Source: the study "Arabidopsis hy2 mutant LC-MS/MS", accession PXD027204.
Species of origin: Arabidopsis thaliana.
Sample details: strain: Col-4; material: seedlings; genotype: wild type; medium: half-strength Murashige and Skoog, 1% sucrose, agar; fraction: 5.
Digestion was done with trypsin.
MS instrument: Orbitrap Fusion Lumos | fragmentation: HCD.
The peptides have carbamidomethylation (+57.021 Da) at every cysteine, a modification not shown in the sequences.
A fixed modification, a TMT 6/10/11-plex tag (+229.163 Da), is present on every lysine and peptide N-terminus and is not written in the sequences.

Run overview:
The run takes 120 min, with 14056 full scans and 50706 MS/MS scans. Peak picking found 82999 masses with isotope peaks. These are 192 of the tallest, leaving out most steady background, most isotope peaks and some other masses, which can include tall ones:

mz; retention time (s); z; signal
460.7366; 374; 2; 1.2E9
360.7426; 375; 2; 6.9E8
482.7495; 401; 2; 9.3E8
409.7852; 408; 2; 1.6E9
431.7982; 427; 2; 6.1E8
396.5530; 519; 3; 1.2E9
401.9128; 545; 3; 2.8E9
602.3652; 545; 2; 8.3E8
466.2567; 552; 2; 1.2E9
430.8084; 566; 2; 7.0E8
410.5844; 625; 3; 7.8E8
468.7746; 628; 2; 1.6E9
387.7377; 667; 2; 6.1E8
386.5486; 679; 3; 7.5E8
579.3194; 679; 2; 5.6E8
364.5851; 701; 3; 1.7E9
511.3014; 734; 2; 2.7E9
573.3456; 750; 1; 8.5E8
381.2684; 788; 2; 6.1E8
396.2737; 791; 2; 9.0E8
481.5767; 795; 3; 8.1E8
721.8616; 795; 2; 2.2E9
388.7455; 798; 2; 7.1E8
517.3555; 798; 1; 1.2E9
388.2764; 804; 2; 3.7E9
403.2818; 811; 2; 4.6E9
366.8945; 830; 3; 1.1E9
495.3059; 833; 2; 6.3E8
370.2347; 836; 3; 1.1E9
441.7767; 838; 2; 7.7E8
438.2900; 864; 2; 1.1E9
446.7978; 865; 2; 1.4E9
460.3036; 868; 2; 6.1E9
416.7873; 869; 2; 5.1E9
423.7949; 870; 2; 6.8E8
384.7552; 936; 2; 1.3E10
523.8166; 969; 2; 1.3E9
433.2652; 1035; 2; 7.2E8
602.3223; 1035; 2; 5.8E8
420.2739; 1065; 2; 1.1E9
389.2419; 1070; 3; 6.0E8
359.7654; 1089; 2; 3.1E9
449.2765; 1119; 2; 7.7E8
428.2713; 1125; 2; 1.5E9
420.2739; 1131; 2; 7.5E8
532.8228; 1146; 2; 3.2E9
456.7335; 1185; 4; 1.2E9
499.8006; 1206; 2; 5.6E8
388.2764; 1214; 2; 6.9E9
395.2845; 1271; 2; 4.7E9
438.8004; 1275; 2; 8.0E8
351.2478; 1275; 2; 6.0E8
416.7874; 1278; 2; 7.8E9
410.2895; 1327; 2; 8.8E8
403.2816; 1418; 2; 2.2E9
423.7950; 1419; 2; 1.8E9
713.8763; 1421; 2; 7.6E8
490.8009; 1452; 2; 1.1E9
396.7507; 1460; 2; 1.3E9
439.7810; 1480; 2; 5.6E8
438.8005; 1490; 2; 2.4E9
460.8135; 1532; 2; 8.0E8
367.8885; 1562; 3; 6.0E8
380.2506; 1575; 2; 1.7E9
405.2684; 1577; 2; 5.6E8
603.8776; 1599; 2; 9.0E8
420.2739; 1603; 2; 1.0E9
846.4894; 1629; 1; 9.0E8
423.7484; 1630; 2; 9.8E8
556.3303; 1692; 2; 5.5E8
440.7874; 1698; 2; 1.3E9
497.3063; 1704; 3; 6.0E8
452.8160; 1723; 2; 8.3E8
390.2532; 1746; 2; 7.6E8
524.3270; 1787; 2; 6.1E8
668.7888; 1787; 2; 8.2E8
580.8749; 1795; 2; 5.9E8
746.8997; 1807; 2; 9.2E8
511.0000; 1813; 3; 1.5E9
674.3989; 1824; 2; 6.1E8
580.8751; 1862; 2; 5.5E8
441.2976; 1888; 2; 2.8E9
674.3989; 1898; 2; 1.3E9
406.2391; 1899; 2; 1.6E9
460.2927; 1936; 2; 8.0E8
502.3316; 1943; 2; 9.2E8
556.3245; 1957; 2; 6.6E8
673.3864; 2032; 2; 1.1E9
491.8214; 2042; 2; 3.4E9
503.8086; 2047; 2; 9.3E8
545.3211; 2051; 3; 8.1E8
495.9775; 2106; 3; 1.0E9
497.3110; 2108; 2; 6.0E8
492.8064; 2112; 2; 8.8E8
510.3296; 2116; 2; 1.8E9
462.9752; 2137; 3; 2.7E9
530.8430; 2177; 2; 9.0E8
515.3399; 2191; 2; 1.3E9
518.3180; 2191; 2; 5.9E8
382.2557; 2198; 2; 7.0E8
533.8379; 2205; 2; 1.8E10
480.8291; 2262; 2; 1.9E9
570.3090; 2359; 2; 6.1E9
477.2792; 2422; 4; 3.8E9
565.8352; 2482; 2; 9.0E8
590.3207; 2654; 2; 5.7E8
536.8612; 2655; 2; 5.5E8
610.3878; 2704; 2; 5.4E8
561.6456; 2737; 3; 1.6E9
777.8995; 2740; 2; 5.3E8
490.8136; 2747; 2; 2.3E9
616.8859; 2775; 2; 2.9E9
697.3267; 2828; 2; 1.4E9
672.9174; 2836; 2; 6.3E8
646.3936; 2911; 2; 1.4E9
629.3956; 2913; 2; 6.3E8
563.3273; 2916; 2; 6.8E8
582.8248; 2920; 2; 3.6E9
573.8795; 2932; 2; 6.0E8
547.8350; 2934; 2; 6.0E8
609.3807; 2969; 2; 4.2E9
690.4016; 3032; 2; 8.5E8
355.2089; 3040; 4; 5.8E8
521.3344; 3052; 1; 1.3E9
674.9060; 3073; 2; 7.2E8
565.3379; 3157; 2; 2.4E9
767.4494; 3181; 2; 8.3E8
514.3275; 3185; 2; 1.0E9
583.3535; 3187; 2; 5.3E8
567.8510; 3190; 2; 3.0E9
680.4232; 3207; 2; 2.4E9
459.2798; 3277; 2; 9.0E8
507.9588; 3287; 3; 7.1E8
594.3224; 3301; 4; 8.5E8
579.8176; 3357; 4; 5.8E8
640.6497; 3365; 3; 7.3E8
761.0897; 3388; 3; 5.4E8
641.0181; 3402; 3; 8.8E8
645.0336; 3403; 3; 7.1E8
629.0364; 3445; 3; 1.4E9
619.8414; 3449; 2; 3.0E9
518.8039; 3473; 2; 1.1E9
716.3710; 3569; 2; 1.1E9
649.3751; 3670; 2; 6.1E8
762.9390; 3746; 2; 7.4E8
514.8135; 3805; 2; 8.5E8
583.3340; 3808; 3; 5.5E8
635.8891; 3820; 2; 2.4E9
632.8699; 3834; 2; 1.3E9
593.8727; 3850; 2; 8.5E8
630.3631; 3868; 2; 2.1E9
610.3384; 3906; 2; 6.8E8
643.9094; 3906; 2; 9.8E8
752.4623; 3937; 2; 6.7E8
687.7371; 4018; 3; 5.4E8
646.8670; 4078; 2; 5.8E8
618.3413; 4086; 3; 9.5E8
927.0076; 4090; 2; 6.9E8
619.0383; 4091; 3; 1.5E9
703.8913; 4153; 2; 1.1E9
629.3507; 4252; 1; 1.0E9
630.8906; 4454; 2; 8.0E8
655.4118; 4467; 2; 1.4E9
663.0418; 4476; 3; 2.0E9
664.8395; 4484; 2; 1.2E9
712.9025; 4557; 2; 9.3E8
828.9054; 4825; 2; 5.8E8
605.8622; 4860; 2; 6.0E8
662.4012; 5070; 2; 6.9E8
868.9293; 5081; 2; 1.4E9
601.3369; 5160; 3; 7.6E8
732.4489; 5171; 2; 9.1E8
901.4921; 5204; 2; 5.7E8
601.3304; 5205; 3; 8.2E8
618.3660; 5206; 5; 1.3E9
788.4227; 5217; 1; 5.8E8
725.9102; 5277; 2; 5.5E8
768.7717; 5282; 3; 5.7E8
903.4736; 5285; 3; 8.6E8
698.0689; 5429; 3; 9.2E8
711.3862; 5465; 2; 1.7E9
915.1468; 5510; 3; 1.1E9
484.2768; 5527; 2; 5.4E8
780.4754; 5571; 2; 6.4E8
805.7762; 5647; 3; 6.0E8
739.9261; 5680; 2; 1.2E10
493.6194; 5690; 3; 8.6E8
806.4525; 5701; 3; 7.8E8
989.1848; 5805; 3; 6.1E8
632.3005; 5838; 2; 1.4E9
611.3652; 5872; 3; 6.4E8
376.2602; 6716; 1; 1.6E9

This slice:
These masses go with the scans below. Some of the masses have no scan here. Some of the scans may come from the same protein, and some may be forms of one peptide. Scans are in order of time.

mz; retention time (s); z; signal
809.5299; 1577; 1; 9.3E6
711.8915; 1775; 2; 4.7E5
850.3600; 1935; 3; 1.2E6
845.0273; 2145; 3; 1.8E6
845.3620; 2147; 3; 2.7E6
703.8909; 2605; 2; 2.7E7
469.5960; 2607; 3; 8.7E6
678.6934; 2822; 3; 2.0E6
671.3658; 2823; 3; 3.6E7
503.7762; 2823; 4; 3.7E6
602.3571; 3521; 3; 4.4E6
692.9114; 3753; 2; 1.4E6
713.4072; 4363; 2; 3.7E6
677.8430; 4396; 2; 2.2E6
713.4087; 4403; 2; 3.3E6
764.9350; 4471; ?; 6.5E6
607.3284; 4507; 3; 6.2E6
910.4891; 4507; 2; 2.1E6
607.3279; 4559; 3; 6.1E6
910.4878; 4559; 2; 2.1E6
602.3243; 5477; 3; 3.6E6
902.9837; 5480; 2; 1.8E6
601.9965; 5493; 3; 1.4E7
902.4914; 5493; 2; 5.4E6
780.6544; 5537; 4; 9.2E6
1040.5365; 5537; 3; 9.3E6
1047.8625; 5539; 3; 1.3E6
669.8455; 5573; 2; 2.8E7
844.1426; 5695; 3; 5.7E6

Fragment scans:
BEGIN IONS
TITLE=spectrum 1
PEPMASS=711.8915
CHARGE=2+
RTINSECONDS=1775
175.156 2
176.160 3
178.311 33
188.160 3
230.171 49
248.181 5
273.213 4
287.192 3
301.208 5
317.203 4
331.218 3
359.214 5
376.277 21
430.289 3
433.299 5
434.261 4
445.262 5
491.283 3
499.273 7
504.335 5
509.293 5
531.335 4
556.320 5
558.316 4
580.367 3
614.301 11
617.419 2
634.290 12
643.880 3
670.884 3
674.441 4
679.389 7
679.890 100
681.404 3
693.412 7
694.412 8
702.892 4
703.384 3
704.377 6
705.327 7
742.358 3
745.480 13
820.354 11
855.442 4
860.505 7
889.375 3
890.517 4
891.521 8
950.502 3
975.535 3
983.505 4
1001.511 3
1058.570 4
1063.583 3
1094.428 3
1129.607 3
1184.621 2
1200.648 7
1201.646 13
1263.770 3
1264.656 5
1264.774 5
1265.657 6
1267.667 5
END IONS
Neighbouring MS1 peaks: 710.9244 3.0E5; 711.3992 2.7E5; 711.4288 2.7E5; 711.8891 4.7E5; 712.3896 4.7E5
Proposed peptides:
1. AM(ox)DDAGLQK - 90%
Source protein: Heat shock 70 kDa protein BIP1 (BIP1, Q9LKR3) (or a close relative)
Labelled peaks:
- 230.17: cleaved tag
- 273.21: a1
- 301.21: b1
- 376.28: y1
- 499.27: b3-CH4SO
- 504.34: y2
- 614.30: b4-CH4SO
- 617.42: y3
- 674.44: y4
- 679.89: precursor-CH4SO++
- 742.36: b6-CH4SO
- 745.48: y5
- 855.44: b7-CH4SO
- 860.51: y6
- 975.54: y7
- 983.51: b8-CH4SO
- 1058.57: y8-CH4SO

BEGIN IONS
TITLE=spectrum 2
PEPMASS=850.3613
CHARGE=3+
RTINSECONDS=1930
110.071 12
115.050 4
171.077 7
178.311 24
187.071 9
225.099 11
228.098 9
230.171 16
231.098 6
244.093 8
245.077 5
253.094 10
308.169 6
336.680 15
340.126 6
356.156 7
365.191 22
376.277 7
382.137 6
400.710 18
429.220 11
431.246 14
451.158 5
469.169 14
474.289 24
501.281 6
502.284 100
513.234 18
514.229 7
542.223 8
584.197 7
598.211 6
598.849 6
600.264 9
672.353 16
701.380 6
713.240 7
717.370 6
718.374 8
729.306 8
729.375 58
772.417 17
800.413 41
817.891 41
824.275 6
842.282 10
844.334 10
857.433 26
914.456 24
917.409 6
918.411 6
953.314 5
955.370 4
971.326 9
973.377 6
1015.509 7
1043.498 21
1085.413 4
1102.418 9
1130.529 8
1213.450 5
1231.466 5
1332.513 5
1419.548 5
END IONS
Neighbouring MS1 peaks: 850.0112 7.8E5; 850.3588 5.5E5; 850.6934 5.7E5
Proposed peptides:
1. SGGAP(ox)GGAGGESSTEEEDESHDEL - 75%
2. other - 25%
Source protein: Heat shock 70 kDa protein BIP1 (BIP1, Q9LKR3), if the peptide is right
Labelled peaks:
- 110.07: Imm-H
- 115.05: GG internal
- 171.08: P(ox)G internal
- 187.07: GE internal
- 225.10: SH internal
- 228.10: P(ox)GG internal
- 230.17: cleaved tag
- 231.10: TE internal
- 244.09: GGE internal
- 245.08: ED internal
- 253.09: HD internal
- 340.13: SHD internal
- 356.16: P(ox)GGAG internal
- 382.14: HDE internal
- 431.25: b3
- 469.17: DESH internal
- 474.29: a4
- 502.28: b4
- 513.23: y4
- 600.26: y5
- 672.35: b6
- 701.38: a7
- 729.31: y6
- 729.38: b7
- 772.42: a8
- 800.41: b8
- 844.33: y7
- 857.43: b9
- 914.46: b10
- 955.37: y8-H2O
- 973.38: y8
- 1015.51: a11
- 1043.50: b11
- 1102.42: y9
- 1130.53: b12
- 1213.45: y10-H2O
- 1231.47: y10
- 1332.51: y11
- 1419.55: y12

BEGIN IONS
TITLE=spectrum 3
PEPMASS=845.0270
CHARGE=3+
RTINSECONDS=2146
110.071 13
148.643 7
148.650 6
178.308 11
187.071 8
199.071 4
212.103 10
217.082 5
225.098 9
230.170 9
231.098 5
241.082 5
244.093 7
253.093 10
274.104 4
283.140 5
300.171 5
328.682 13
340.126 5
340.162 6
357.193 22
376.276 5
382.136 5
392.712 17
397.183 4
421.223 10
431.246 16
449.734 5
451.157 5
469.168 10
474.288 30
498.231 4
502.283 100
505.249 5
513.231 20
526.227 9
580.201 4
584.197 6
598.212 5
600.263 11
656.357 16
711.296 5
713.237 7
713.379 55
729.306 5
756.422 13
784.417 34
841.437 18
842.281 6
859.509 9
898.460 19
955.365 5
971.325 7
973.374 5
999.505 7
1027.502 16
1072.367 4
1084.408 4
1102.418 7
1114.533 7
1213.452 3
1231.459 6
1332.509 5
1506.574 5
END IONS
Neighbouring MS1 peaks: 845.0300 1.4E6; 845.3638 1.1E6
Proposed peptides:
1. SGGAPGGAGGESSTEEEDESHDEL - 99%
Source protein: Heat shock 70 kDa protein BIP1 (BIP1, Q9LKR3)
Labelled peaks:
- 110.07: Imm-H
- 187.07: GE internal
- 199.07: ES-H2O internal
- 212.10: PGG internal
- 217.08: ES internal
- 225.10: SH internal
- 230.17: cleaved tag
- 231.10: TE internal
- 244.09: GGE internal
- 253.09: HD internal
- 274.10: GES internal
- 283.14: GGAP internal
- 340.13: SHD internal
- 340.16: PGGAG internal
- 382.14: HDE internal
- 397.18: PGGAGG internal
- 431.25: b3
- 469.17: DESH internal
- 474.29: a4
- 502.28: b4
- 513.23: y4
- 600.26: y5
- 656.36: b6
- 711.30: y6-H2O
- 713.38: b7
- 729.31: y6
- 756.42: a8
- 784.42: b8
- 841.44: b9
- 898.46: b10
- 955.37: y8-H2O
- 973.37: y8
- 999.51: a11
- 1027.50: b11
- 1084.41: y9-H2O
- 1102.42: y9
- 1114.53: b12
- 1213.45: y10-H2O
- 1231.46: y10
- 1332.51: y11
- 1506.57: y13

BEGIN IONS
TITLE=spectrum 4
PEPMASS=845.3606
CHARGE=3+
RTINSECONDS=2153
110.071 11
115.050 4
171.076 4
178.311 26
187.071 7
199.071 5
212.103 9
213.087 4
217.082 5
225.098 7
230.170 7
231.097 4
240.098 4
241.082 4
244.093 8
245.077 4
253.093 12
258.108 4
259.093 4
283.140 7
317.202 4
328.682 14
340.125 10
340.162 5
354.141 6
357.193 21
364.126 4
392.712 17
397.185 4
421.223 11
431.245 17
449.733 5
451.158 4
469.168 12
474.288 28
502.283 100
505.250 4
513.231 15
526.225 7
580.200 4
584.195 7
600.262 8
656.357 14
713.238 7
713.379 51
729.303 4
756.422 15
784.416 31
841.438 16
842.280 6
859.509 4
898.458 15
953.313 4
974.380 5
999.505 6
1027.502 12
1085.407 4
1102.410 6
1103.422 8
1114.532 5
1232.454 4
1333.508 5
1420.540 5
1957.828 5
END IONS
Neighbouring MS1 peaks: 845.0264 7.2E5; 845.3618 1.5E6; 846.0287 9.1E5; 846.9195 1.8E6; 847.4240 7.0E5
Proposed peptides:
1. SGGAPGGAGGESSTEEEDESHDEL as its M+1 isotope - 99%
Source protein: Heat shock 70 kDa protein BIP1 (BIP1, Q9LKR3)
Labelled peaks:
- 110.07: Imm-H
- 115.05: GG internal
- 187.07: GE internal
- 199.07: ES-H2O internal
- 212.10: PGG internal
- 213.09: TE-H2O internal
- 217.08: ES internal
- 225.10: SH internal
- 230.17: cleaved tag
- 231.10: TE internal
- 241.08: EE-H2O internal
- 244.09: GGE internal
- 245.08: ED internal
- 253.09: HD internal
- 259.09: EE internal
- 283.14: GGAP internal
- 317.20: b1
- 340.13: SHD internal
- 340.16: PGGAG internal
- 354.14: ESH internal
- 397.19: PGGAGG internal
- 431.25: b3
- 469.17: DESH internal
- 474.29: a4
- 502.28: b4
- 513.23: y4
- 600.26: y5
- 656.36: b6
- 713.38: b7
- 729.30: y6
- 756.42: a8
- 784.42: b8
- 841.44: b9
- 898.46: b10
- 999.51: a11
- 1027.50: b11
- 1102.41: y9
- 1103.42: y9 isotope
- 1114.53: b12

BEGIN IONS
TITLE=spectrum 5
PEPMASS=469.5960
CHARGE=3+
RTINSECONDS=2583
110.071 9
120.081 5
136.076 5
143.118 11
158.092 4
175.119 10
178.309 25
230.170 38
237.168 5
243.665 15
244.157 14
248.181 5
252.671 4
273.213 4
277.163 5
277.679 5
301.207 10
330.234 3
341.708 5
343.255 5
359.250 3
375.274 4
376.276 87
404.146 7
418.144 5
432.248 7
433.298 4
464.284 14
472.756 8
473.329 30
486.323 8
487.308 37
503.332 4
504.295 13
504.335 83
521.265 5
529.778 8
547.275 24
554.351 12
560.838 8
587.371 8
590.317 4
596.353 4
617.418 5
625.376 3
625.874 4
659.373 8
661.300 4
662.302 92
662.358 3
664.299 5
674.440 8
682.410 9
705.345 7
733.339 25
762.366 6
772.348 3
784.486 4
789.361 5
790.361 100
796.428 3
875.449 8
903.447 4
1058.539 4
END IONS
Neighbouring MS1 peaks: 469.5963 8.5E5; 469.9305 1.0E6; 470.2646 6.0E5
Compared with scan 1, this peptide measures about 16.00 Da lighter. The peaks in common include that scan's b1, y1, y2, y3 and y4.
Proposed peptides:
1. AMDDAGLQK - 99%
Source protein: Heat shock 70 kDa protein BIP1 (BIP1, Q9LKR3) (or a close relative)
Labelled peaks:
- 230.17: cleaved tag
- 244.16: y2-NH3++
- 252.67: y2++
- 273.21: a1
- 301.21: b1
- 359.25: y1-NH3
- 376.28: y1
- 432.25: b2
- 486.32: y2-H2O
- 487.31: y2-NH3
- 504.34: y2
- 547.28: b3
- 617.42: y3
- 662.30: b4
- 674.44: y4
- 705.35: a5
- 733.34: b5
- 762.37: a6
- 772.35: b6-H2O
- 790.36: b6
- 875.45: a7
- 903.45: b7

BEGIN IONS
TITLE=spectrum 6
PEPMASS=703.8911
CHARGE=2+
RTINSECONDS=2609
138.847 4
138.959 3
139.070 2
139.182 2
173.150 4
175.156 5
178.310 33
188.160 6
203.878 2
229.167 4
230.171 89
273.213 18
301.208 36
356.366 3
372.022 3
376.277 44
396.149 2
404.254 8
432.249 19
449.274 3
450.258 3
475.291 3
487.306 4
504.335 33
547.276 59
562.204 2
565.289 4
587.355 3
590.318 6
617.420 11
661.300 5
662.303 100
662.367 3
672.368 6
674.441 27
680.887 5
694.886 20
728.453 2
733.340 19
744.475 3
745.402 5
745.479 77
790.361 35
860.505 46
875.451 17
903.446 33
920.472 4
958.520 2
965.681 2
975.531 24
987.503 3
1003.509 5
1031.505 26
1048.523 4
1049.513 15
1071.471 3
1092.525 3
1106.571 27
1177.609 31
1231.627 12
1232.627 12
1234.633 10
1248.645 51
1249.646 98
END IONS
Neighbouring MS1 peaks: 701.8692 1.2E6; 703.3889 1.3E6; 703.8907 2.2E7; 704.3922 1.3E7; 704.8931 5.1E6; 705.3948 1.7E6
The same neutral mass as scan 5, in a different charge state and at about the same time. Shared peaks include that scan's b4, b5, b6, b7, y1, y2, y3 and y4.
Proposed peptides:
1. AMDDAGLQK - 99%
Source protein: Heat shock 70 kDa protein BIP1 (BIP1, Q9LKR3) (or a close relative)
Labelled peaks:
- 230.17: cleaved tag
- 273.21: a1
- 301.21: b1
- 376.28: y1
- 404.25: a2
- 432.25: b2
- 487.31: y2-NH3
- 504.34: y2
- 547.28: b3
- 617.42: y3
- 662.30: b4
- 674.44: y4
- 694.89: precursor-H2O++
- 728.45: y5-NH3
- 733.34: b5
- 745.48: y5
- 790.36: b6
- 860.51: y6
- 875.45: a7
- 903.45: b7
- 975.53: y7
- 1003.51: a8
- 1031.51: b8
- 1106.57: y8

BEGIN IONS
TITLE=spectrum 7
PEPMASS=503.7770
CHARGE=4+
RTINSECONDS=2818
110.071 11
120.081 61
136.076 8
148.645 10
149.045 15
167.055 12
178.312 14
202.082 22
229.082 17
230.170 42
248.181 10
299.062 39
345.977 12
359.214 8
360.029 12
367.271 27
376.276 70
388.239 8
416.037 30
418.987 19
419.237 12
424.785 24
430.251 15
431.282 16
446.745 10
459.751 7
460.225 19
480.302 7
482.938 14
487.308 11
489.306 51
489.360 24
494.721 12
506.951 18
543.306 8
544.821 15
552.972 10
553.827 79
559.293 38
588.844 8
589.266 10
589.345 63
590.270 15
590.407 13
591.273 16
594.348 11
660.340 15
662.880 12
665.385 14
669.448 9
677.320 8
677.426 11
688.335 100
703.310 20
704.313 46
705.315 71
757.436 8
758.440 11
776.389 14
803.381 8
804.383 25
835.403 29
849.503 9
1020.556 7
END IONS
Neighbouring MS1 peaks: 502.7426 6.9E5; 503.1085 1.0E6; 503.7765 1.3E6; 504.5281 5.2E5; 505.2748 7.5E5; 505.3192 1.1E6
Proposed peptides:
1. EAEEFAEEDKK - 99%
Source protein: Heat shock 70 kDa protein BIP1 (BIP1, Q9LKR3) (or a close relative)
Labelled peaks:
- 120.08: Imm-F
- 230.17: cleaved tag
- 359.21: b1
- 367.27: y2++
- 376.28: y1
- 424.79: y3++
- 430.25: b2
- 480.30: y4-H2O++
- 489.31: y4++
- 544.82: y5-H2O++
- 553.83: y5++
- 559.29: b3
- 589.35: y6++
- 660.34: a4
- 662.88: y7++
- 688.34: b4
- 835.40: b5

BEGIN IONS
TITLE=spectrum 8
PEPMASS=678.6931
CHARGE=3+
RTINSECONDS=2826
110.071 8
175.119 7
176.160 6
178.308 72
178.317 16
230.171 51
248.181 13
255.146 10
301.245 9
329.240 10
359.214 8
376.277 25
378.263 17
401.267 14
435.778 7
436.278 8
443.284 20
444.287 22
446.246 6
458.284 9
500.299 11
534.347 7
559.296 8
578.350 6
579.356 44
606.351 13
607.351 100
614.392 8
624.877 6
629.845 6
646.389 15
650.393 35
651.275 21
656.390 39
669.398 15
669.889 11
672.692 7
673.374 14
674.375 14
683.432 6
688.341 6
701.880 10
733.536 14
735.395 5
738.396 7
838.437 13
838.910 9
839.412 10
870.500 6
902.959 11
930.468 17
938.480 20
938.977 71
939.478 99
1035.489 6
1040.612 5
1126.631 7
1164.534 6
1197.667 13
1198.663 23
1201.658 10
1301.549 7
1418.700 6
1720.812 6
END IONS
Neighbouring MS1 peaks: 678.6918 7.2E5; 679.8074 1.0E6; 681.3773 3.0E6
Proposed peptides:
1. EAEEFAEEDKK plus a sodium ion in place of a proton (+21.982 Da), site not determined - 40%
2. other - 60%
Source protein: Heat shock 70 kDa protein BIP1 (BIP1, Q9LKR3) (or a close relative), if the peptide is right
Labelled peaks:
- 230.17: cleaved tag
- 359.21: b1
- 376.28: y1
- 435.78: y3++
- 436.28: y3++ isotope
- 500.30: y4++
- 559.30: b3
- 672.69: precursor-H2O+++
- 688.34: b4
- 733.54: y2
- 738.40: y8++
- 838.44: y10++
- 1035.49: b7
- 1164.53: b8
- 1301.55: b9

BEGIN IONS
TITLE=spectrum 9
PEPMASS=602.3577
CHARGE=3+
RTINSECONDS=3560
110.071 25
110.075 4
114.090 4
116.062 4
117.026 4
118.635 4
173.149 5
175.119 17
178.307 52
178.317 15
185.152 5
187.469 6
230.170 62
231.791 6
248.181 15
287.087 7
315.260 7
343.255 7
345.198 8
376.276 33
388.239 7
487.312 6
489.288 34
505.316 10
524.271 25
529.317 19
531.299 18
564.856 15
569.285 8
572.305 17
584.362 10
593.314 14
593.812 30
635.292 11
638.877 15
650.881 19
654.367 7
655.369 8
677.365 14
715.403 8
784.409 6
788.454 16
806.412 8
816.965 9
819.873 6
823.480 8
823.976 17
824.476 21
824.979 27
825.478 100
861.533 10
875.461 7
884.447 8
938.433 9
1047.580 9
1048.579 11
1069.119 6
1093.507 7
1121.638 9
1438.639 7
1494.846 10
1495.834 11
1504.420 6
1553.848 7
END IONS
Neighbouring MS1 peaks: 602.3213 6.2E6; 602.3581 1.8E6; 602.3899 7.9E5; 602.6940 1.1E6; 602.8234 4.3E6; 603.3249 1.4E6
Proposed peptides:
1. LADKLEGDEK - 95%
Source protein: Heat shock 70 kDa protein BIP1 (BIP1, Q9LKR3) (or a close relative)
Labelled peaks:
- 230.17: cleaved tag
- 315.26: a1
- 343.26: b1
- 376.28: y1
- 487.31: y2-H2O
- 505.32: y2
- 529.32: b3
- 564.86: b6++
- 584.36: b7-H2O++
- 638.88: y7++
- 650.88: b8++
- 677.37: y4
- 715.40: b9++
- 806.41: y5

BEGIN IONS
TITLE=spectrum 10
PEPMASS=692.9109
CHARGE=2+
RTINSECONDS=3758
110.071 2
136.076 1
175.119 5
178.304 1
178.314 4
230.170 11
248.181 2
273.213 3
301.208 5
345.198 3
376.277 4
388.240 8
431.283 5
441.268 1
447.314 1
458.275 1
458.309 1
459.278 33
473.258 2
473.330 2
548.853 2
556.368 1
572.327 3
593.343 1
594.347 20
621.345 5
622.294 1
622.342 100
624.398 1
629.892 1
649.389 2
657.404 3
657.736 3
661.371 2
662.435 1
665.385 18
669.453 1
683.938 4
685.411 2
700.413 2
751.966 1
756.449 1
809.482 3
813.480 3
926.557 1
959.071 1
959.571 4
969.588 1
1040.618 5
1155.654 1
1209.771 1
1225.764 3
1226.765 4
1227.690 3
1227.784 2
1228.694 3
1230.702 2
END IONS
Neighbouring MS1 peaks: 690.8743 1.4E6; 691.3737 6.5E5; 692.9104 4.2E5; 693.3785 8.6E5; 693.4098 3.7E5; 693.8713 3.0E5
Proposed peptides:
1. DAGVIAGLNVAR - 90%
Source protein: Heat shock 70 kDa protein BIP1 (BIP1, Q9LKR3) (or a close relative)
Labelled peaks:
- 175.12: y1
- 230.17: cleaved tag
- 345.20: b1
- 388.24: a2
- 473.26: b3
- 572.33: b4
- 685.41: b5
- 700.41: y7
- 756.45: b6
- 926.56: b8
- 969.59: y10
- 1040.62: y11

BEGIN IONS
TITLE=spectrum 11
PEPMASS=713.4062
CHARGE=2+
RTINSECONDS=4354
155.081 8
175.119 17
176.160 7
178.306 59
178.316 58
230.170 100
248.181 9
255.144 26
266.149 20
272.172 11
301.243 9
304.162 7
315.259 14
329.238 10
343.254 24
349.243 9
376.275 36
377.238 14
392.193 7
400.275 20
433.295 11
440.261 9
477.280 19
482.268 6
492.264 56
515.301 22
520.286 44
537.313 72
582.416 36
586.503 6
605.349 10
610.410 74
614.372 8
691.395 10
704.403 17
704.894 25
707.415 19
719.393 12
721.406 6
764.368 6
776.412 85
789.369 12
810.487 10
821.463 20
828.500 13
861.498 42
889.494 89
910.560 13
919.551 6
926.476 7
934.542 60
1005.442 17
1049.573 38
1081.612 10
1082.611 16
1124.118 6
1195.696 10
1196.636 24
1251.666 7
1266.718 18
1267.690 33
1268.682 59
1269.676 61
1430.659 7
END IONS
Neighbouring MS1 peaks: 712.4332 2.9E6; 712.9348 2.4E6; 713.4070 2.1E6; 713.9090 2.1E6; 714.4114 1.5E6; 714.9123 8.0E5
Proposed peptides:
1. FDLNGIPPAPR - 99%
Source protein: Heat shock 70 kDa protein BIP1 (BIP1, Q9LKR3)
Labelled peaks:
- 175.12: y1
- 230.17: cleaved tag
- 255.14: y2-NH3
- 266.15: PPA internal
- 272.17: y2
- 349.24: a1
- 377.24: b1
- 440.26: y4
- 492.26: b2
- 520.29: y5-NH3
- 537.31: y5
- 605.35: b3
- 691.40: a4
- 704.40: precursor-H2O++
- 704.89: precursor-NH3++
- 707.42: y7
- 719.39: b4
- 776.41: b5
- 821.46: y8
- 861.50: a6
- 889.49: b6
- 934.54: y9
- 1049.57: y10

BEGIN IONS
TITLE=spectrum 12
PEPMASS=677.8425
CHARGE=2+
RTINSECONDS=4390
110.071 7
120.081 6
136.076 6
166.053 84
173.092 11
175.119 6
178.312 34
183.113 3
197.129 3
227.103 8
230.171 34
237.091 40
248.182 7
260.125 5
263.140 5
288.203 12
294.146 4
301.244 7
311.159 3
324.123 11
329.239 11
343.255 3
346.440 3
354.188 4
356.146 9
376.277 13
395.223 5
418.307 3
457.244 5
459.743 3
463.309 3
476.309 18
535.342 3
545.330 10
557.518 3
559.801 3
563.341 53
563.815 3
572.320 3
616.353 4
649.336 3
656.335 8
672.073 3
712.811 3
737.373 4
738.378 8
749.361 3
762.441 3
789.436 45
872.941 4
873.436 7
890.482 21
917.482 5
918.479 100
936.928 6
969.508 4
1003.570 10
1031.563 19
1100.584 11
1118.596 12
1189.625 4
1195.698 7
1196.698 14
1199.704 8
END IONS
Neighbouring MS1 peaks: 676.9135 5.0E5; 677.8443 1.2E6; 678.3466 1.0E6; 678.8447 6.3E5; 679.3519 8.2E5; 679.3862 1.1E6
Proposed peptides:
1. VFSPEEISAM(ox) - 99%
Source protein: Heat shock 70 kDa protein BIP1 (BIP1, Q9LKR3) (or a close relative)
Labelled peaks:
- 120.08: Imm-F
- 166.05: y1
- 173.09: y2-CH4SO
- 227.10: PE internal
- 230.17: cleaved tag
- 237.09: y2
- 260.13: y3-CH4SO
- 301.24: a1
- 324.12: y3
- 329.24: b1
- 356.15: PEE internal
- 476.31: b2
- 535.34: a3
- 545.33: b3-H2O
- 563.34: b3
- 789.44: b5
- 890.48: a6
- 918.48: b6
- 1003.57: a7
- 1031.56: b7
- 1100.58: b8-H2O
- 1118.60: b8
- 1189.63: b9

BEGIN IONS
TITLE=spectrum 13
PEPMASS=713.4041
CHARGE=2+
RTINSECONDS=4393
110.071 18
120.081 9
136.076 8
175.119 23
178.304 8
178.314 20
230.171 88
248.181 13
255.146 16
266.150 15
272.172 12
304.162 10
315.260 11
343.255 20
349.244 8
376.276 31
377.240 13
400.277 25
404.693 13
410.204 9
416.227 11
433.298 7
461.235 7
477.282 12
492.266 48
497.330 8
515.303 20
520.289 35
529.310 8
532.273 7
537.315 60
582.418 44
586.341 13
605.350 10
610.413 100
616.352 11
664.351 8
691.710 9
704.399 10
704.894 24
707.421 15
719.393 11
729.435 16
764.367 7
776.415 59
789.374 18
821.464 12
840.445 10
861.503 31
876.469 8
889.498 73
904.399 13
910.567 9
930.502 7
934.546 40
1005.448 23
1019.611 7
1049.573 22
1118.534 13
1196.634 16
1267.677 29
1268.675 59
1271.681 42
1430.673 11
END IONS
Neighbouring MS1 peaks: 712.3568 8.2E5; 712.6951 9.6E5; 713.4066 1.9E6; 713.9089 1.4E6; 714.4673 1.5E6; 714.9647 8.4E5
The same precursor as scan 11. Shared peaks include scan 11's b6, y1, y2, y5, y7, y8, y9 and y10.
Proposed peptides:
1. FDLNGIPPAPR - 99%
Source protein: Heat shock 70 kDa protein BIP1 (BIP1, Q9LKR3)
Labelled peaks:
- 120.08: Imm-F
- 175.12: y1
- 230.17: cleaved tag
- 255.15: y2-NH3
- 266.15: PPA internal
- 272.17: y2
- 349.24: a1
- 377.24: b1
- 492.27: b2
- 520.29: y5-NH3
- 537.32: y5
- 605.35: b3
- 704.40: precursor-H2O++
- 704.89: precursor-NH3++
- 707.42: y7
- 719.39: b4
- 776.42: b5
- 821.46: y8
- 861.50: a6
- 889.50: b6
- 934.55: y9
- 1049.57: y10

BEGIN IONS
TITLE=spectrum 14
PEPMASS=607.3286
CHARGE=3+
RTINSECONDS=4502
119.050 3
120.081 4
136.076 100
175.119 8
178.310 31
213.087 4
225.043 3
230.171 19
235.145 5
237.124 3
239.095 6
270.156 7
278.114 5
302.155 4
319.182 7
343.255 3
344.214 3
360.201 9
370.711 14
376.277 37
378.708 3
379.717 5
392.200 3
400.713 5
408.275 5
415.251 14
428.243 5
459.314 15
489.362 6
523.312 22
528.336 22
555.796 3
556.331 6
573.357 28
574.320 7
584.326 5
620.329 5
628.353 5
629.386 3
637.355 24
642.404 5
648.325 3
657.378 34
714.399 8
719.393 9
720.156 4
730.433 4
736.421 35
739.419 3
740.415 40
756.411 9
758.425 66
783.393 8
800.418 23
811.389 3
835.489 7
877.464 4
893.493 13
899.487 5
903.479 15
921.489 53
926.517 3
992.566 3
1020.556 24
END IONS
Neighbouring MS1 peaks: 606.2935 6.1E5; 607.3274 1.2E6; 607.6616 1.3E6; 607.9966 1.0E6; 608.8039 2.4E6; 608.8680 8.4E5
Proposed peptides:
1. NALETYVYNM(ox)K - 99%
Source protein: Heat shock 70 kDa protein BIP1 (BIP1, Q9LKR3) (or a close relative)
Labelled peaks:
- 136.08: Imm-Y
- 230.17: cleaved tag
- 278.11: YN internal
- 319.18: y3++
- 344.21: b1
- 376.28: y1
- 392.20: y4-NH3++
- 400.71: y4++
- 415.25: b2
- 459.31: y2-CH4SO
- 523.31: y2
- 528.34: b3
- 573.36: y3-CH4SO
- 620.33: y3-NH3
- 629.39: a4
- 637.36: y3
- 657.38: b4
- 730.43: a5
- 736.42: y4-CH4SO
- 740.42: b5-H2O
- 758.43: b5
- 783.39: y4-NH3
- 800.42: y4
- 835.49: y5-CH4SO
- 893.49: a6
- 899.49: y5
- 903.48: b6-H2O
- 921.49: b6
- 992.57: a7
- 1020.56: b7

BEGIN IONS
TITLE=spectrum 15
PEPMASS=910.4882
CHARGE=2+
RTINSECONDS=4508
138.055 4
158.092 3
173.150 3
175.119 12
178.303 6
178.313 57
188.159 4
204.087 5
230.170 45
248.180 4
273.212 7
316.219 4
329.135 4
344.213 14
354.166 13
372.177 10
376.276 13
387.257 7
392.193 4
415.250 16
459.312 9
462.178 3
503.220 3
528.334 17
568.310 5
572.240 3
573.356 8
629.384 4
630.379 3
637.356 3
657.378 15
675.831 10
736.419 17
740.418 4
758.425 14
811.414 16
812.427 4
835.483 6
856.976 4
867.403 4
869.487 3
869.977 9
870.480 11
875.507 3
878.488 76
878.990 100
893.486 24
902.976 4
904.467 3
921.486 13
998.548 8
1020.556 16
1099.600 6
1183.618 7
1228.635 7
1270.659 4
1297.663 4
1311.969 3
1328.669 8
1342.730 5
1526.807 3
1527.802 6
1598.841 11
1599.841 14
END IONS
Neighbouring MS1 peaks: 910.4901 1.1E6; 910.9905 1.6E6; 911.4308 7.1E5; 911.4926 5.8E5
Same neutral mass as scan 14, at another charge and at about the same time. Recurring here: scan 14's b2, b3, b4, b5, b6, b7, y1 and y3.
Proposed peptides:
1. NALETYVYNM(ox)K - 99%
Source protein: Heat shock 70 kDa protein BIP1 (BIP1, Q9LKR3) (or a close relative)
Labelled peaks:
- 230.17: cleaved tag
- 316.22: a1
- 344.21: b1
- 376.28: y1
- 387.26: a2
- 415.25: b2
- 459.31: y2-CH4SO
- 528.33: b3
- 573.36: y3-CH4SO
- 629.38: a4
- 637.36: y3
- 657.38: b4
- 736.42: y4-CH4SO
- 740.42: b5-H2O
- 758.43: b5
- 835.48: y5-CH4SO
- 878.49: precursor-CH4SO++
- 878.99: precursor-CH4SO++ isotope
- 904.47: b6-NH3
- 921.49: b6
- 998.55: y6-CH4SO
- 1020.56: b7
- 1099.60: y7-CH4SO
- 1183.62: b8
- 1228.64: y8-CH4SO
- 1297.66: b9

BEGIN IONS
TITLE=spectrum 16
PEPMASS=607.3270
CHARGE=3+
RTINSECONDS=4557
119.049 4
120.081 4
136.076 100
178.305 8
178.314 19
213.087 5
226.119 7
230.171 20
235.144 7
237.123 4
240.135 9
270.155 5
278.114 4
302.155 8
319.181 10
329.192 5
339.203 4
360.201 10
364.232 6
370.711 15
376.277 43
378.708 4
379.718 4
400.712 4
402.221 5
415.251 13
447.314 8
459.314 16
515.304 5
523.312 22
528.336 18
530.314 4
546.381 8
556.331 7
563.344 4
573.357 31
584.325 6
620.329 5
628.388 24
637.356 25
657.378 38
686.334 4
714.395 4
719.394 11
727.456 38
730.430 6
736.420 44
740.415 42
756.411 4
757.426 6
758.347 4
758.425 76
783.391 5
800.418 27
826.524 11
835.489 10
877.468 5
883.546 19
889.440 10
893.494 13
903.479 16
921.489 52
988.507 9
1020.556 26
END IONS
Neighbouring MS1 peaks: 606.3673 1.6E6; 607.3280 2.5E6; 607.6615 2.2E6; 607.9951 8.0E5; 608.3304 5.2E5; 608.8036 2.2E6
The same neutral mass as scan 15, in a different charge state. Shared peaks include scan 15's b2, b3, b4, b5, b6, b7, y1 and y3.
Proposed peptides:
1. NALETYVYNM(ox)K - 99%
Source protein: Heat shock 70 kDa protein BIP1 (BIP1, Q9LKR3) (or a close relative)
Labelled peaks:
- 136.08: Imm-Y
- 230.17: cleaved tag
- 278.11: YN internal
- 319.18: y3++
- 376.28: y1
- 400.71: y4++
- 415.25: b2
- 459.31: y2-CH4SO
- 523.31: y2
- 528.34: b3
- 573.36: y3-CH4SO
- 620.33: y3-NH3
- 637.36: y3
- 657.38: b4
- 730.43: a5
- 736.42: y4-CH4SO
- 740.42: b5-H2O
- 758.43: b5
- 783.39: y4-NH3
- 800.42: y4
- 835.49: y5-CH4SO
- 893.49: a6
- 903.48: b6-H2O
- 921.49: b6
- 1020.56: b7

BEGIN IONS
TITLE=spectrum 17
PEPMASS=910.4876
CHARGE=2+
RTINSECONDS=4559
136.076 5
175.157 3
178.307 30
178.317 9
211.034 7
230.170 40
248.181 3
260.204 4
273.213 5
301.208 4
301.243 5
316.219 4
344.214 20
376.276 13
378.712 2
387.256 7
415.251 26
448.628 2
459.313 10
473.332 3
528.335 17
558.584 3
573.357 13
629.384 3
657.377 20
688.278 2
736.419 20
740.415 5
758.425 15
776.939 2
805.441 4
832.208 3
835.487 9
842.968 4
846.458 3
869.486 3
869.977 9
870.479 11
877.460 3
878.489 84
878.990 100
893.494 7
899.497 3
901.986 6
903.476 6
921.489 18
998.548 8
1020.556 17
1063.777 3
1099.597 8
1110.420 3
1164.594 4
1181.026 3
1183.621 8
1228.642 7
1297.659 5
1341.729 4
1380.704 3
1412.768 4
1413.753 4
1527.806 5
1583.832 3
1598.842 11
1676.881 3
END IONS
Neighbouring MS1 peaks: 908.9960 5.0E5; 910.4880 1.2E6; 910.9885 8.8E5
The same precursor as scan 15. Recurring here: scan 15's b3, b4, b5, b6, b7, b8, b9 and y1.
Proposed peptides:
1. NALETYVYNM(ox)K - 99%
Source protein: Heat shock 70 kDa protein BIP1 (BIP1, Q9LKR3) (or a close relative)
Labelled peaks:
- 136.08: Imm-Y
- 230.17: cleaved tag
- 316.22: a1
- 344.21: b1
- 376.28: y1
- 387.26: a2
- 415.25: b2
- 459.31: y2-CH4SO
- 528.34: b3
- 573.36: y3-CH4SO
- 629.38: a4
- 657.38: b4
- 736.42: y4-CH4SO
- 740.42: b5-H2O
- 758.43: b5
- 835.49: y5-CH4SO
- 878.49: precursor-CH4SO++
- 878.99: precursor-CH4SO++ isotope
- 893.49: a6
- 903.48: b6-H2O
- 921.49: b6
- 998.55: y6-CH4SO
- 1020.56: b7
- 1099.60: y7-CH4SO
- 1183.62: b8
- 1228.64: y8-CH4SO
- 1297.66: b9
- 1341.73: y9-CH4SO
- 1380.70: b10-CH4SO
- 1412.77: y10-CH4SO

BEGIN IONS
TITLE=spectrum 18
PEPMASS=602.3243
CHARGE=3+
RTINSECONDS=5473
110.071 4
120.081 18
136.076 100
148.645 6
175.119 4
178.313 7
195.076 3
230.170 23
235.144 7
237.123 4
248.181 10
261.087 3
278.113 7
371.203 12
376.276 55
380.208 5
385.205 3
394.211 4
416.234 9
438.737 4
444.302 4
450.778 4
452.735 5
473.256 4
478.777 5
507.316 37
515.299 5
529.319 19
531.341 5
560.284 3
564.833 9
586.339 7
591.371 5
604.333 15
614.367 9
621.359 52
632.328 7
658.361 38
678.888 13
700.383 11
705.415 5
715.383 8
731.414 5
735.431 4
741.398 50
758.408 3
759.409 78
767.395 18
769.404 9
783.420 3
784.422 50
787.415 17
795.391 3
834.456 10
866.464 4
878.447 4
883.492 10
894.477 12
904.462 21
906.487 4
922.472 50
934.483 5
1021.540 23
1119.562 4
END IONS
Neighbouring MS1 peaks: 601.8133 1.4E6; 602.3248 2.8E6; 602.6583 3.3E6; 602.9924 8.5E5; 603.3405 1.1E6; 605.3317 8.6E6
Proposed peptides:
1. N(deam)ALETYVYNMK - 98%
Source protein: Heat shock 70 kDa protein BIP1 (BIP1, Q9LKR3) (or a close relative)
Labelled peaks:
- 136.08: Imm-Y
- 230.17: cleaved tag
- 278.11: YN internal
- 376.28: y1
- 416.23: b2
- 507.32: y2
- 529.32: b3
- 604.33: y3-NH3
- 621.36: y3
- 658.36: b4
- 731.41: a5
- 741.40: b5-H2O
- 759.41: b5
- 767.40: y4-NH3
- 784.42: y4
- 866.46: y5-NH3
- 883.49: y5
- 894.48: a6
- 904.46: b6-H2O
- 922.47: b6
- 1021.54: b7

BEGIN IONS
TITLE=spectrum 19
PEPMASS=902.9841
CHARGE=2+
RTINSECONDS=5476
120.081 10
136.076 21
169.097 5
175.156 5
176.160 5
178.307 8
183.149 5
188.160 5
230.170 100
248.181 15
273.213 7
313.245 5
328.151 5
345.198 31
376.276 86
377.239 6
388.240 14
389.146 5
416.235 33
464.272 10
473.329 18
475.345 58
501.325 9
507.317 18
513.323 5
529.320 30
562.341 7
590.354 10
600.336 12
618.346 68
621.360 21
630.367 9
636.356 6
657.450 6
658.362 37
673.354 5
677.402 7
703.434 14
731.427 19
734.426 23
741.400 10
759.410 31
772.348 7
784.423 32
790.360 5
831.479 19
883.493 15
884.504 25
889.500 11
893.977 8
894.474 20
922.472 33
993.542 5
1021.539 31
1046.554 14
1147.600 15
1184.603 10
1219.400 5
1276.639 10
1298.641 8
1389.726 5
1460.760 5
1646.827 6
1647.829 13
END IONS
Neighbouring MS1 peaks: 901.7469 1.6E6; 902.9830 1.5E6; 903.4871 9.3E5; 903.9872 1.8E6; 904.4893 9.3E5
The same neutral mass as scan 18, in a different charge state and at about the same time. The peaks in common include that scan's b5, b6, b7, y1, y2, y3, y4 and y5.
Proposed peptides:
1. N(deam)ALETYVYNMK - 99%
Source protein: Heat shock 70 kDa protein BIP1 (BIP1, Q9LKR3) (or a close relative)
Labelled peaks:
- 136.08: Imm-Y
- 230.17: cleaved tag
- 345.20: b1
- 376.28: y1
- 388.24: a2
- 416.24: b2
- 501.33: a3
- 507.32: y2
- 529.32: b3
- 621.36: y3
- 630.37: a4
- 658.36: b4
- 741.40: b5-H2O
- 759.41: b5
- 784.42: y4
- 883.49: y5
- 893.98: precursor-H2O++
- 894.47: precursor-NH3++
- 922.47: b6
- 993.54: a7
- 1021.54: b7
- 1046.55: y6
- 1147.60: y7
- 1184.60: b8
- 1276.64: y8
- 1298.64: b9
- 1389.73: y9
- 1460.76: y10

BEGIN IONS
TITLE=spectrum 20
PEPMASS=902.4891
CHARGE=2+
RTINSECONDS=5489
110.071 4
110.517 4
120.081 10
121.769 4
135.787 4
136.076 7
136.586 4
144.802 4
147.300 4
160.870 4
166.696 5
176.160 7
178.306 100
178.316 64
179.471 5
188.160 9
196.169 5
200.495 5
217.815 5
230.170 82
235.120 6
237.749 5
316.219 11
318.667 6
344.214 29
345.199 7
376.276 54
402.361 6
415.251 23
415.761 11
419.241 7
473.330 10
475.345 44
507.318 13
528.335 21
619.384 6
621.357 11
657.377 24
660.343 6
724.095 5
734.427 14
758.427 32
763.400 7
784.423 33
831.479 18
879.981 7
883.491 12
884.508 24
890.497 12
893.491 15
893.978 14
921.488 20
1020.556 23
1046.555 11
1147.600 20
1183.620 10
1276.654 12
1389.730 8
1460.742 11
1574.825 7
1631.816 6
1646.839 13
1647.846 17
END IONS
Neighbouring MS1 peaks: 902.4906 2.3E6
Compared with scan 18, this peptide measures about 0.99 Da lighter. The peaks in common include that scan's y1, y2, y3, y4 and y5. Moved by the same mass: scan 18's b2 to 415.25, b3 to 528.34, b4 to 657.38, b5 to 758.43, b6 to 921.49.
Proposed peptides:
1. NALETYVYNMK - 99%
Source protein: Heat shock 70 kDa protein BIP1 (BIP1, Q9LKR3) (or a close relative)
Labelled peaks:
- 136.08: Imm-Y
- 230.17: cleaved tag
- 316.22: a1
- 344.21: b1
- 376.28: y1
- 415.25: b2
- 507.32: y2
- 528.34: b3
- 621.36: y3
- 657.38: b4
- 758.43: b5
- 784.42: y4
- 883.49: y5
- 893.49: precursor-H2O++
- 893.98: precursor-NH3++
- 921.49: b6
- 1020.56: b7
- 1046.56: y6
- 1147.60: y7
- 1183.62: b8
- 1276.65: y8
- 1389.73: y9

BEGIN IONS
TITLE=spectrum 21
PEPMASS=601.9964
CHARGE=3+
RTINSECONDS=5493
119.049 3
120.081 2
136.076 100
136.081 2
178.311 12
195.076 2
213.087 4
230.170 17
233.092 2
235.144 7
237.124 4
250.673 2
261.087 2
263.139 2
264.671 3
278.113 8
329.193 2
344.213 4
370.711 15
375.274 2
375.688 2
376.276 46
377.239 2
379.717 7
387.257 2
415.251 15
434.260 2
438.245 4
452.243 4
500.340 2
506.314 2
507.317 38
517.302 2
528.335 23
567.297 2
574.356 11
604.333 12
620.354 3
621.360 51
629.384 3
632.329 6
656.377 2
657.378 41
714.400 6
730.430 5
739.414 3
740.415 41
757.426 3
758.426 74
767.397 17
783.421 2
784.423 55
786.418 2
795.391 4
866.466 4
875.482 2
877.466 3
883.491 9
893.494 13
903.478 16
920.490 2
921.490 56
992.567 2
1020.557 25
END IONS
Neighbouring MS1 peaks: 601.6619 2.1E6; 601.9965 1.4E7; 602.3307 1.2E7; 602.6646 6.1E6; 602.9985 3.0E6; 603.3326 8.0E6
Same neutral mass as scan 20, at another charge and at about the same time. Recurring here: scan 20's b5, b6, b7, y1, y2, y3, y4 and y5.
Proposed peptides:
1. NALETYVYNMK - 99%
Source protein: Heat shock 70 kDa protein BIP1 (BIP1, Q9LKR3) (or a close relative)
Labelled peaks:
- 136.08: Imm-Y
- 230.17: cleaved tag
- 235.14: YV-CO internal
- 263.14: YV internal
- 278.11: YN internal
- 344.21: b1
- 376.28: y1
- 387.26: a2
- 415.25: b2
- 500.34: a3
- 507.32: y2
- 528.34: b3
- 604.33: y3-NH3
- 621.36: y3
- 629.38: a4
- 657.38: b4
- 730.43: a5
- 740.42: b5-H2O
- 758.43: b5
- 767.40: y4-NH3
- 784.42: y4
- 866.47: y5-NH3
- 883.49: y5
- 893.49: a6
- 903.48: b6-H2O
- 921.49: b6
- 992.57: a7
- 1020.56: b7

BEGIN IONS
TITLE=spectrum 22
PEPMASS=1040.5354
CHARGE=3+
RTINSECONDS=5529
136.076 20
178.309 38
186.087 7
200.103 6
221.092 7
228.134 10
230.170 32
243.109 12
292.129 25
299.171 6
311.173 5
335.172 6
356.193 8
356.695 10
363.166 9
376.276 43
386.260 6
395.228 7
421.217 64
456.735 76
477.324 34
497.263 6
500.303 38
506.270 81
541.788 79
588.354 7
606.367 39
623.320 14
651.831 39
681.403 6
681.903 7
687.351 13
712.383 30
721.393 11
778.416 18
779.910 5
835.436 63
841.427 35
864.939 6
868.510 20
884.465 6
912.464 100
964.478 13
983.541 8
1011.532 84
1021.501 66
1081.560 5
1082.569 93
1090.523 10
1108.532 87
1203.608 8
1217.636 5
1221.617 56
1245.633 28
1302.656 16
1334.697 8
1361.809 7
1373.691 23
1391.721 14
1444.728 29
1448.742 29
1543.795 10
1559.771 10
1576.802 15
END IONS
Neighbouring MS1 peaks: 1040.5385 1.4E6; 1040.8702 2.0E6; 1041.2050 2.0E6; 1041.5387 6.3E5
Proposed peptides:
1. GVNPDEAVAYGAAVQGGILSGEGGDETK - 99%
Source protein: Heat shock 70 kDa protein BIP1 (BIP1, Q9LKR3) (or a close relative)
Labelled peaks:
- 136.08: Imm-Y
- 186.09: QG internal
- 200.10: GAA internal
- 221.09: YG internal
- 228.13: VQ internal
- 230.17: cleaved tag
- 243.11: QGG internal
- 292.13: AYG internal
- 299.17: AVQ internal
- 311.17: VNP internal
- 356.19: AVQG internal
- 363.17: AYGA internal
- 376.28: y1
- 386.26: b2
- 477.32: y2
- 500.30: b3
- 588.35: y3-H2O
- 606.37: y3
- 712.38: b5
- 721.39: y4
- 778.42: y5
- 835.44: y6
- 841.43: b6
- 884.47: a7
- 912.46: b7
- 964.48: y7
- 983.54: a8
- 1011.53: b8
- 1021.50: y8
- 1082.57: b9
- 1090.52: y9-H2O
- 1108.53: y9
- 1203.61: y10-H2O
- 1217.64: a10
- 1221.62: y10
- 1245.63: b10
- 1302.66: b11
- 1334.70: y11
- 1373.69: b12
- 1391.72: y12
- 1444.73: b13
- 1448.74: y13
- 1543.80: b14
- 1559.77: y14-NH3
- 1576.80: y14

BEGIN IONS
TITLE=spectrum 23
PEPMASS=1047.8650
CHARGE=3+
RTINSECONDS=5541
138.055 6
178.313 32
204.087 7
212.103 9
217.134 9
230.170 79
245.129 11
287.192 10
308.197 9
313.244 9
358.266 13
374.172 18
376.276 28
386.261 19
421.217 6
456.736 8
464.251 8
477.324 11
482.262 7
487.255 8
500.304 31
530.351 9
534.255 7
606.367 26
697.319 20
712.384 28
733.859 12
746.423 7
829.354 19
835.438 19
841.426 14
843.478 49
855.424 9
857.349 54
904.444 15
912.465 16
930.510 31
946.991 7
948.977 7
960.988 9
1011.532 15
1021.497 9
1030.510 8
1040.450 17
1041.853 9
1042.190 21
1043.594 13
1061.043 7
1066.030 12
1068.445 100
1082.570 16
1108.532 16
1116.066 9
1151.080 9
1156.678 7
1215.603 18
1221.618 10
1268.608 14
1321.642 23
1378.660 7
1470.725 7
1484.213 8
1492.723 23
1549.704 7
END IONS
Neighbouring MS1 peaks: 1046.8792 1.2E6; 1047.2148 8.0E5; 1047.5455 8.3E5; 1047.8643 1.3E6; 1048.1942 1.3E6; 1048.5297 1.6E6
Proposed peptides: unidentified

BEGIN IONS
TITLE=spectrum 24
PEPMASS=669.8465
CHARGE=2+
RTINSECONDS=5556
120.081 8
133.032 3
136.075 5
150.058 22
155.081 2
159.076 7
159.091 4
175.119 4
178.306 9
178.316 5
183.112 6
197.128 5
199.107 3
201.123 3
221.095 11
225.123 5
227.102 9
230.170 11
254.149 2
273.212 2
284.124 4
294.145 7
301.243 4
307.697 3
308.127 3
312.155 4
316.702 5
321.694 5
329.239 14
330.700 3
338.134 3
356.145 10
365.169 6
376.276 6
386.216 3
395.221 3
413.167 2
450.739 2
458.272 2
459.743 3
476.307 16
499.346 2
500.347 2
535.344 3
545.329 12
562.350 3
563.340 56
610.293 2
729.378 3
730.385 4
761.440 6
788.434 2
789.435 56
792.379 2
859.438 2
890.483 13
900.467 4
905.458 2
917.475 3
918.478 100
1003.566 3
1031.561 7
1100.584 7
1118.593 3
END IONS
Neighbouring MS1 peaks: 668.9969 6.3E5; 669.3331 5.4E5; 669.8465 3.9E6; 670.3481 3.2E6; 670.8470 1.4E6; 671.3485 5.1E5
Against scan 12, this peptide measures about 15.99 Da lighter. Recurring here: scan 12's b1, b2, b3, b5, b6, b7 and b8. Shifted by that mass: that scan's y1 to 150.06, y2 to 221.10, y3 to 308.13.
Proposed peptides:
1. VFSPEEISAM - 99%
Source protein: Heat shock 70 kDa protein BIP1 (BIP1, Q9LKR3) (or a close relative)
Labelled peaks:
- 120.08: Imm-F
- 150.06: y1
- 159.08: SA internal
- 183.11: IS-H2O internal
- 199.11: PE-CO internal
- 201.12: IS internal
- 221.10: y2
- 227.10: PE internal
- 230.17: cleaved tag
- 301.24: a1
- 308.13: y3
- 329.24: b1
- 338.13: PEE-H2O internal
- 356.15: PEE internal
- 476.31: b2
- 535.34: a3
- 545.33: b3-H2O
- 563.34: b3
- 761.44: a5
- 789.44: b5
- 890.48: a6
- 900.47: b6-H2O
- 918.48: b6
- 1003.57: a7
- 1031.56: b7
- 1100.58: b8-H2O
- 1118.59: b8

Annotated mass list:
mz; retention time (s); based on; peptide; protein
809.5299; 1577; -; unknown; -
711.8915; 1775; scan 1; AM(ox)DDAGLQK; BIP1 (or a close relative)
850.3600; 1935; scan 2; SGGAP(ox)GGAGGESSTEEEDESHDEL (uncertain); BIP1, if the peptide is right
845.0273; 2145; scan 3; SGGAPGGAGGESSTEEEDESHDEL; BIP1
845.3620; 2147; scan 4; SGGAPGGAGGESSTEEEDESHDEL as its M+1 isotope; BIP1
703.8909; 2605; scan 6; AMDDAGLQK; BIP1 (or a close relative)
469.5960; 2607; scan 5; AMDDAGLQK; BIP1 (or a close relative)
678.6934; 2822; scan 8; EAEEFAEEDKK with a sodium ion in place of a proton (+21.982 Da); the site is not settled (only a guess); BIP1 (or a close relative), if the peptide is right
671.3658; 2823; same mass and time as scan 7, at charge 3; EAEEFAEEDKK; BIP1 (or a close relative)
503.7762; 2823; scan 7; EAEEFAEEDKK; BIP1 (or a close relative)
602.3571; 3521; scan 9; LADKLEGDEK; BIP1 (or a close relative)
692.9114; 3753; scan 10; DAGVIAGLNVAR; BIP1 (or a close relative)
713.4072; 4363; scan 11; FDLNGIPPAPR; BIP1
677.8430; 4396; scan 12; VFSPEEISAM(ox); BIP1 (or a close relative)
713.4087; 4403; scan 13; FDLNGIPPAPR; BIP1
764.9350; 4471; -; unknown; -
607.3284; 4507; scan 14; NALETYVYNM(ox)K; BIP1 (or a close relative)
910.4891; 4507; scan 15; NALETYVYNM(ox)K; BIP1 (or a close relative)
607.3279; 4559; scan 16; NALETYVYNM(ox)K; BIP1 (or a close relative)
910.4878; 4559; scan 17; NALETYVYNM(ox)K; BIP1 (or a close relative)
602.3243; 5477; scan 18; N(deam)ALETYVYNMK; BIP1 (or a close relative)
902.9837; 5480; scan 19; N(deam)ALETYVYNMK; BIP1 (or a close relative)
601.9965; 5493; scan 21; NALETYVYNMK; BIP1 (or a close relative)
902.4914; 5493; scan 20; NALETYVYNMK; BIP1 (or a close relative)
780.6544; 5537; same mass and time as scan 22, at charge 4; GVNPDEAVAYGAAVQGGILSGEGGDETK; BIP1 (or a close relative)
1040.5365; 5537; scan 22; GVNPDEAVAYGAAVQGGILSGEGGDETK; BIP1 (or a close relative)
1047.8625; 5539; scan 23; unknown; -
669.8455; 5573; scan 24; VFSPEEISAM; BIP1 (or a close relative)
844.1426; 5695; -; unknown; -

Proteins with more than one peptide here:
- Scans 1, 3, 4, 5, 6, 7, 9, 10, 11, 12, 13, 14, 15, 16, 17, 18, 19, 20, 21, 22 and 24: 9 peptides of Heat shock 70 kDa protein BIP1 (BIP1, Q9LKR3). These scans cover residues 145-154, 192-203, 351-359, 393-420, 490-500, 552-562, 571-581, 590-599 and 646-669 of its 669 residues. 7 of the peptides could also come from a close relative. Scans 2 and 8 may belong here too.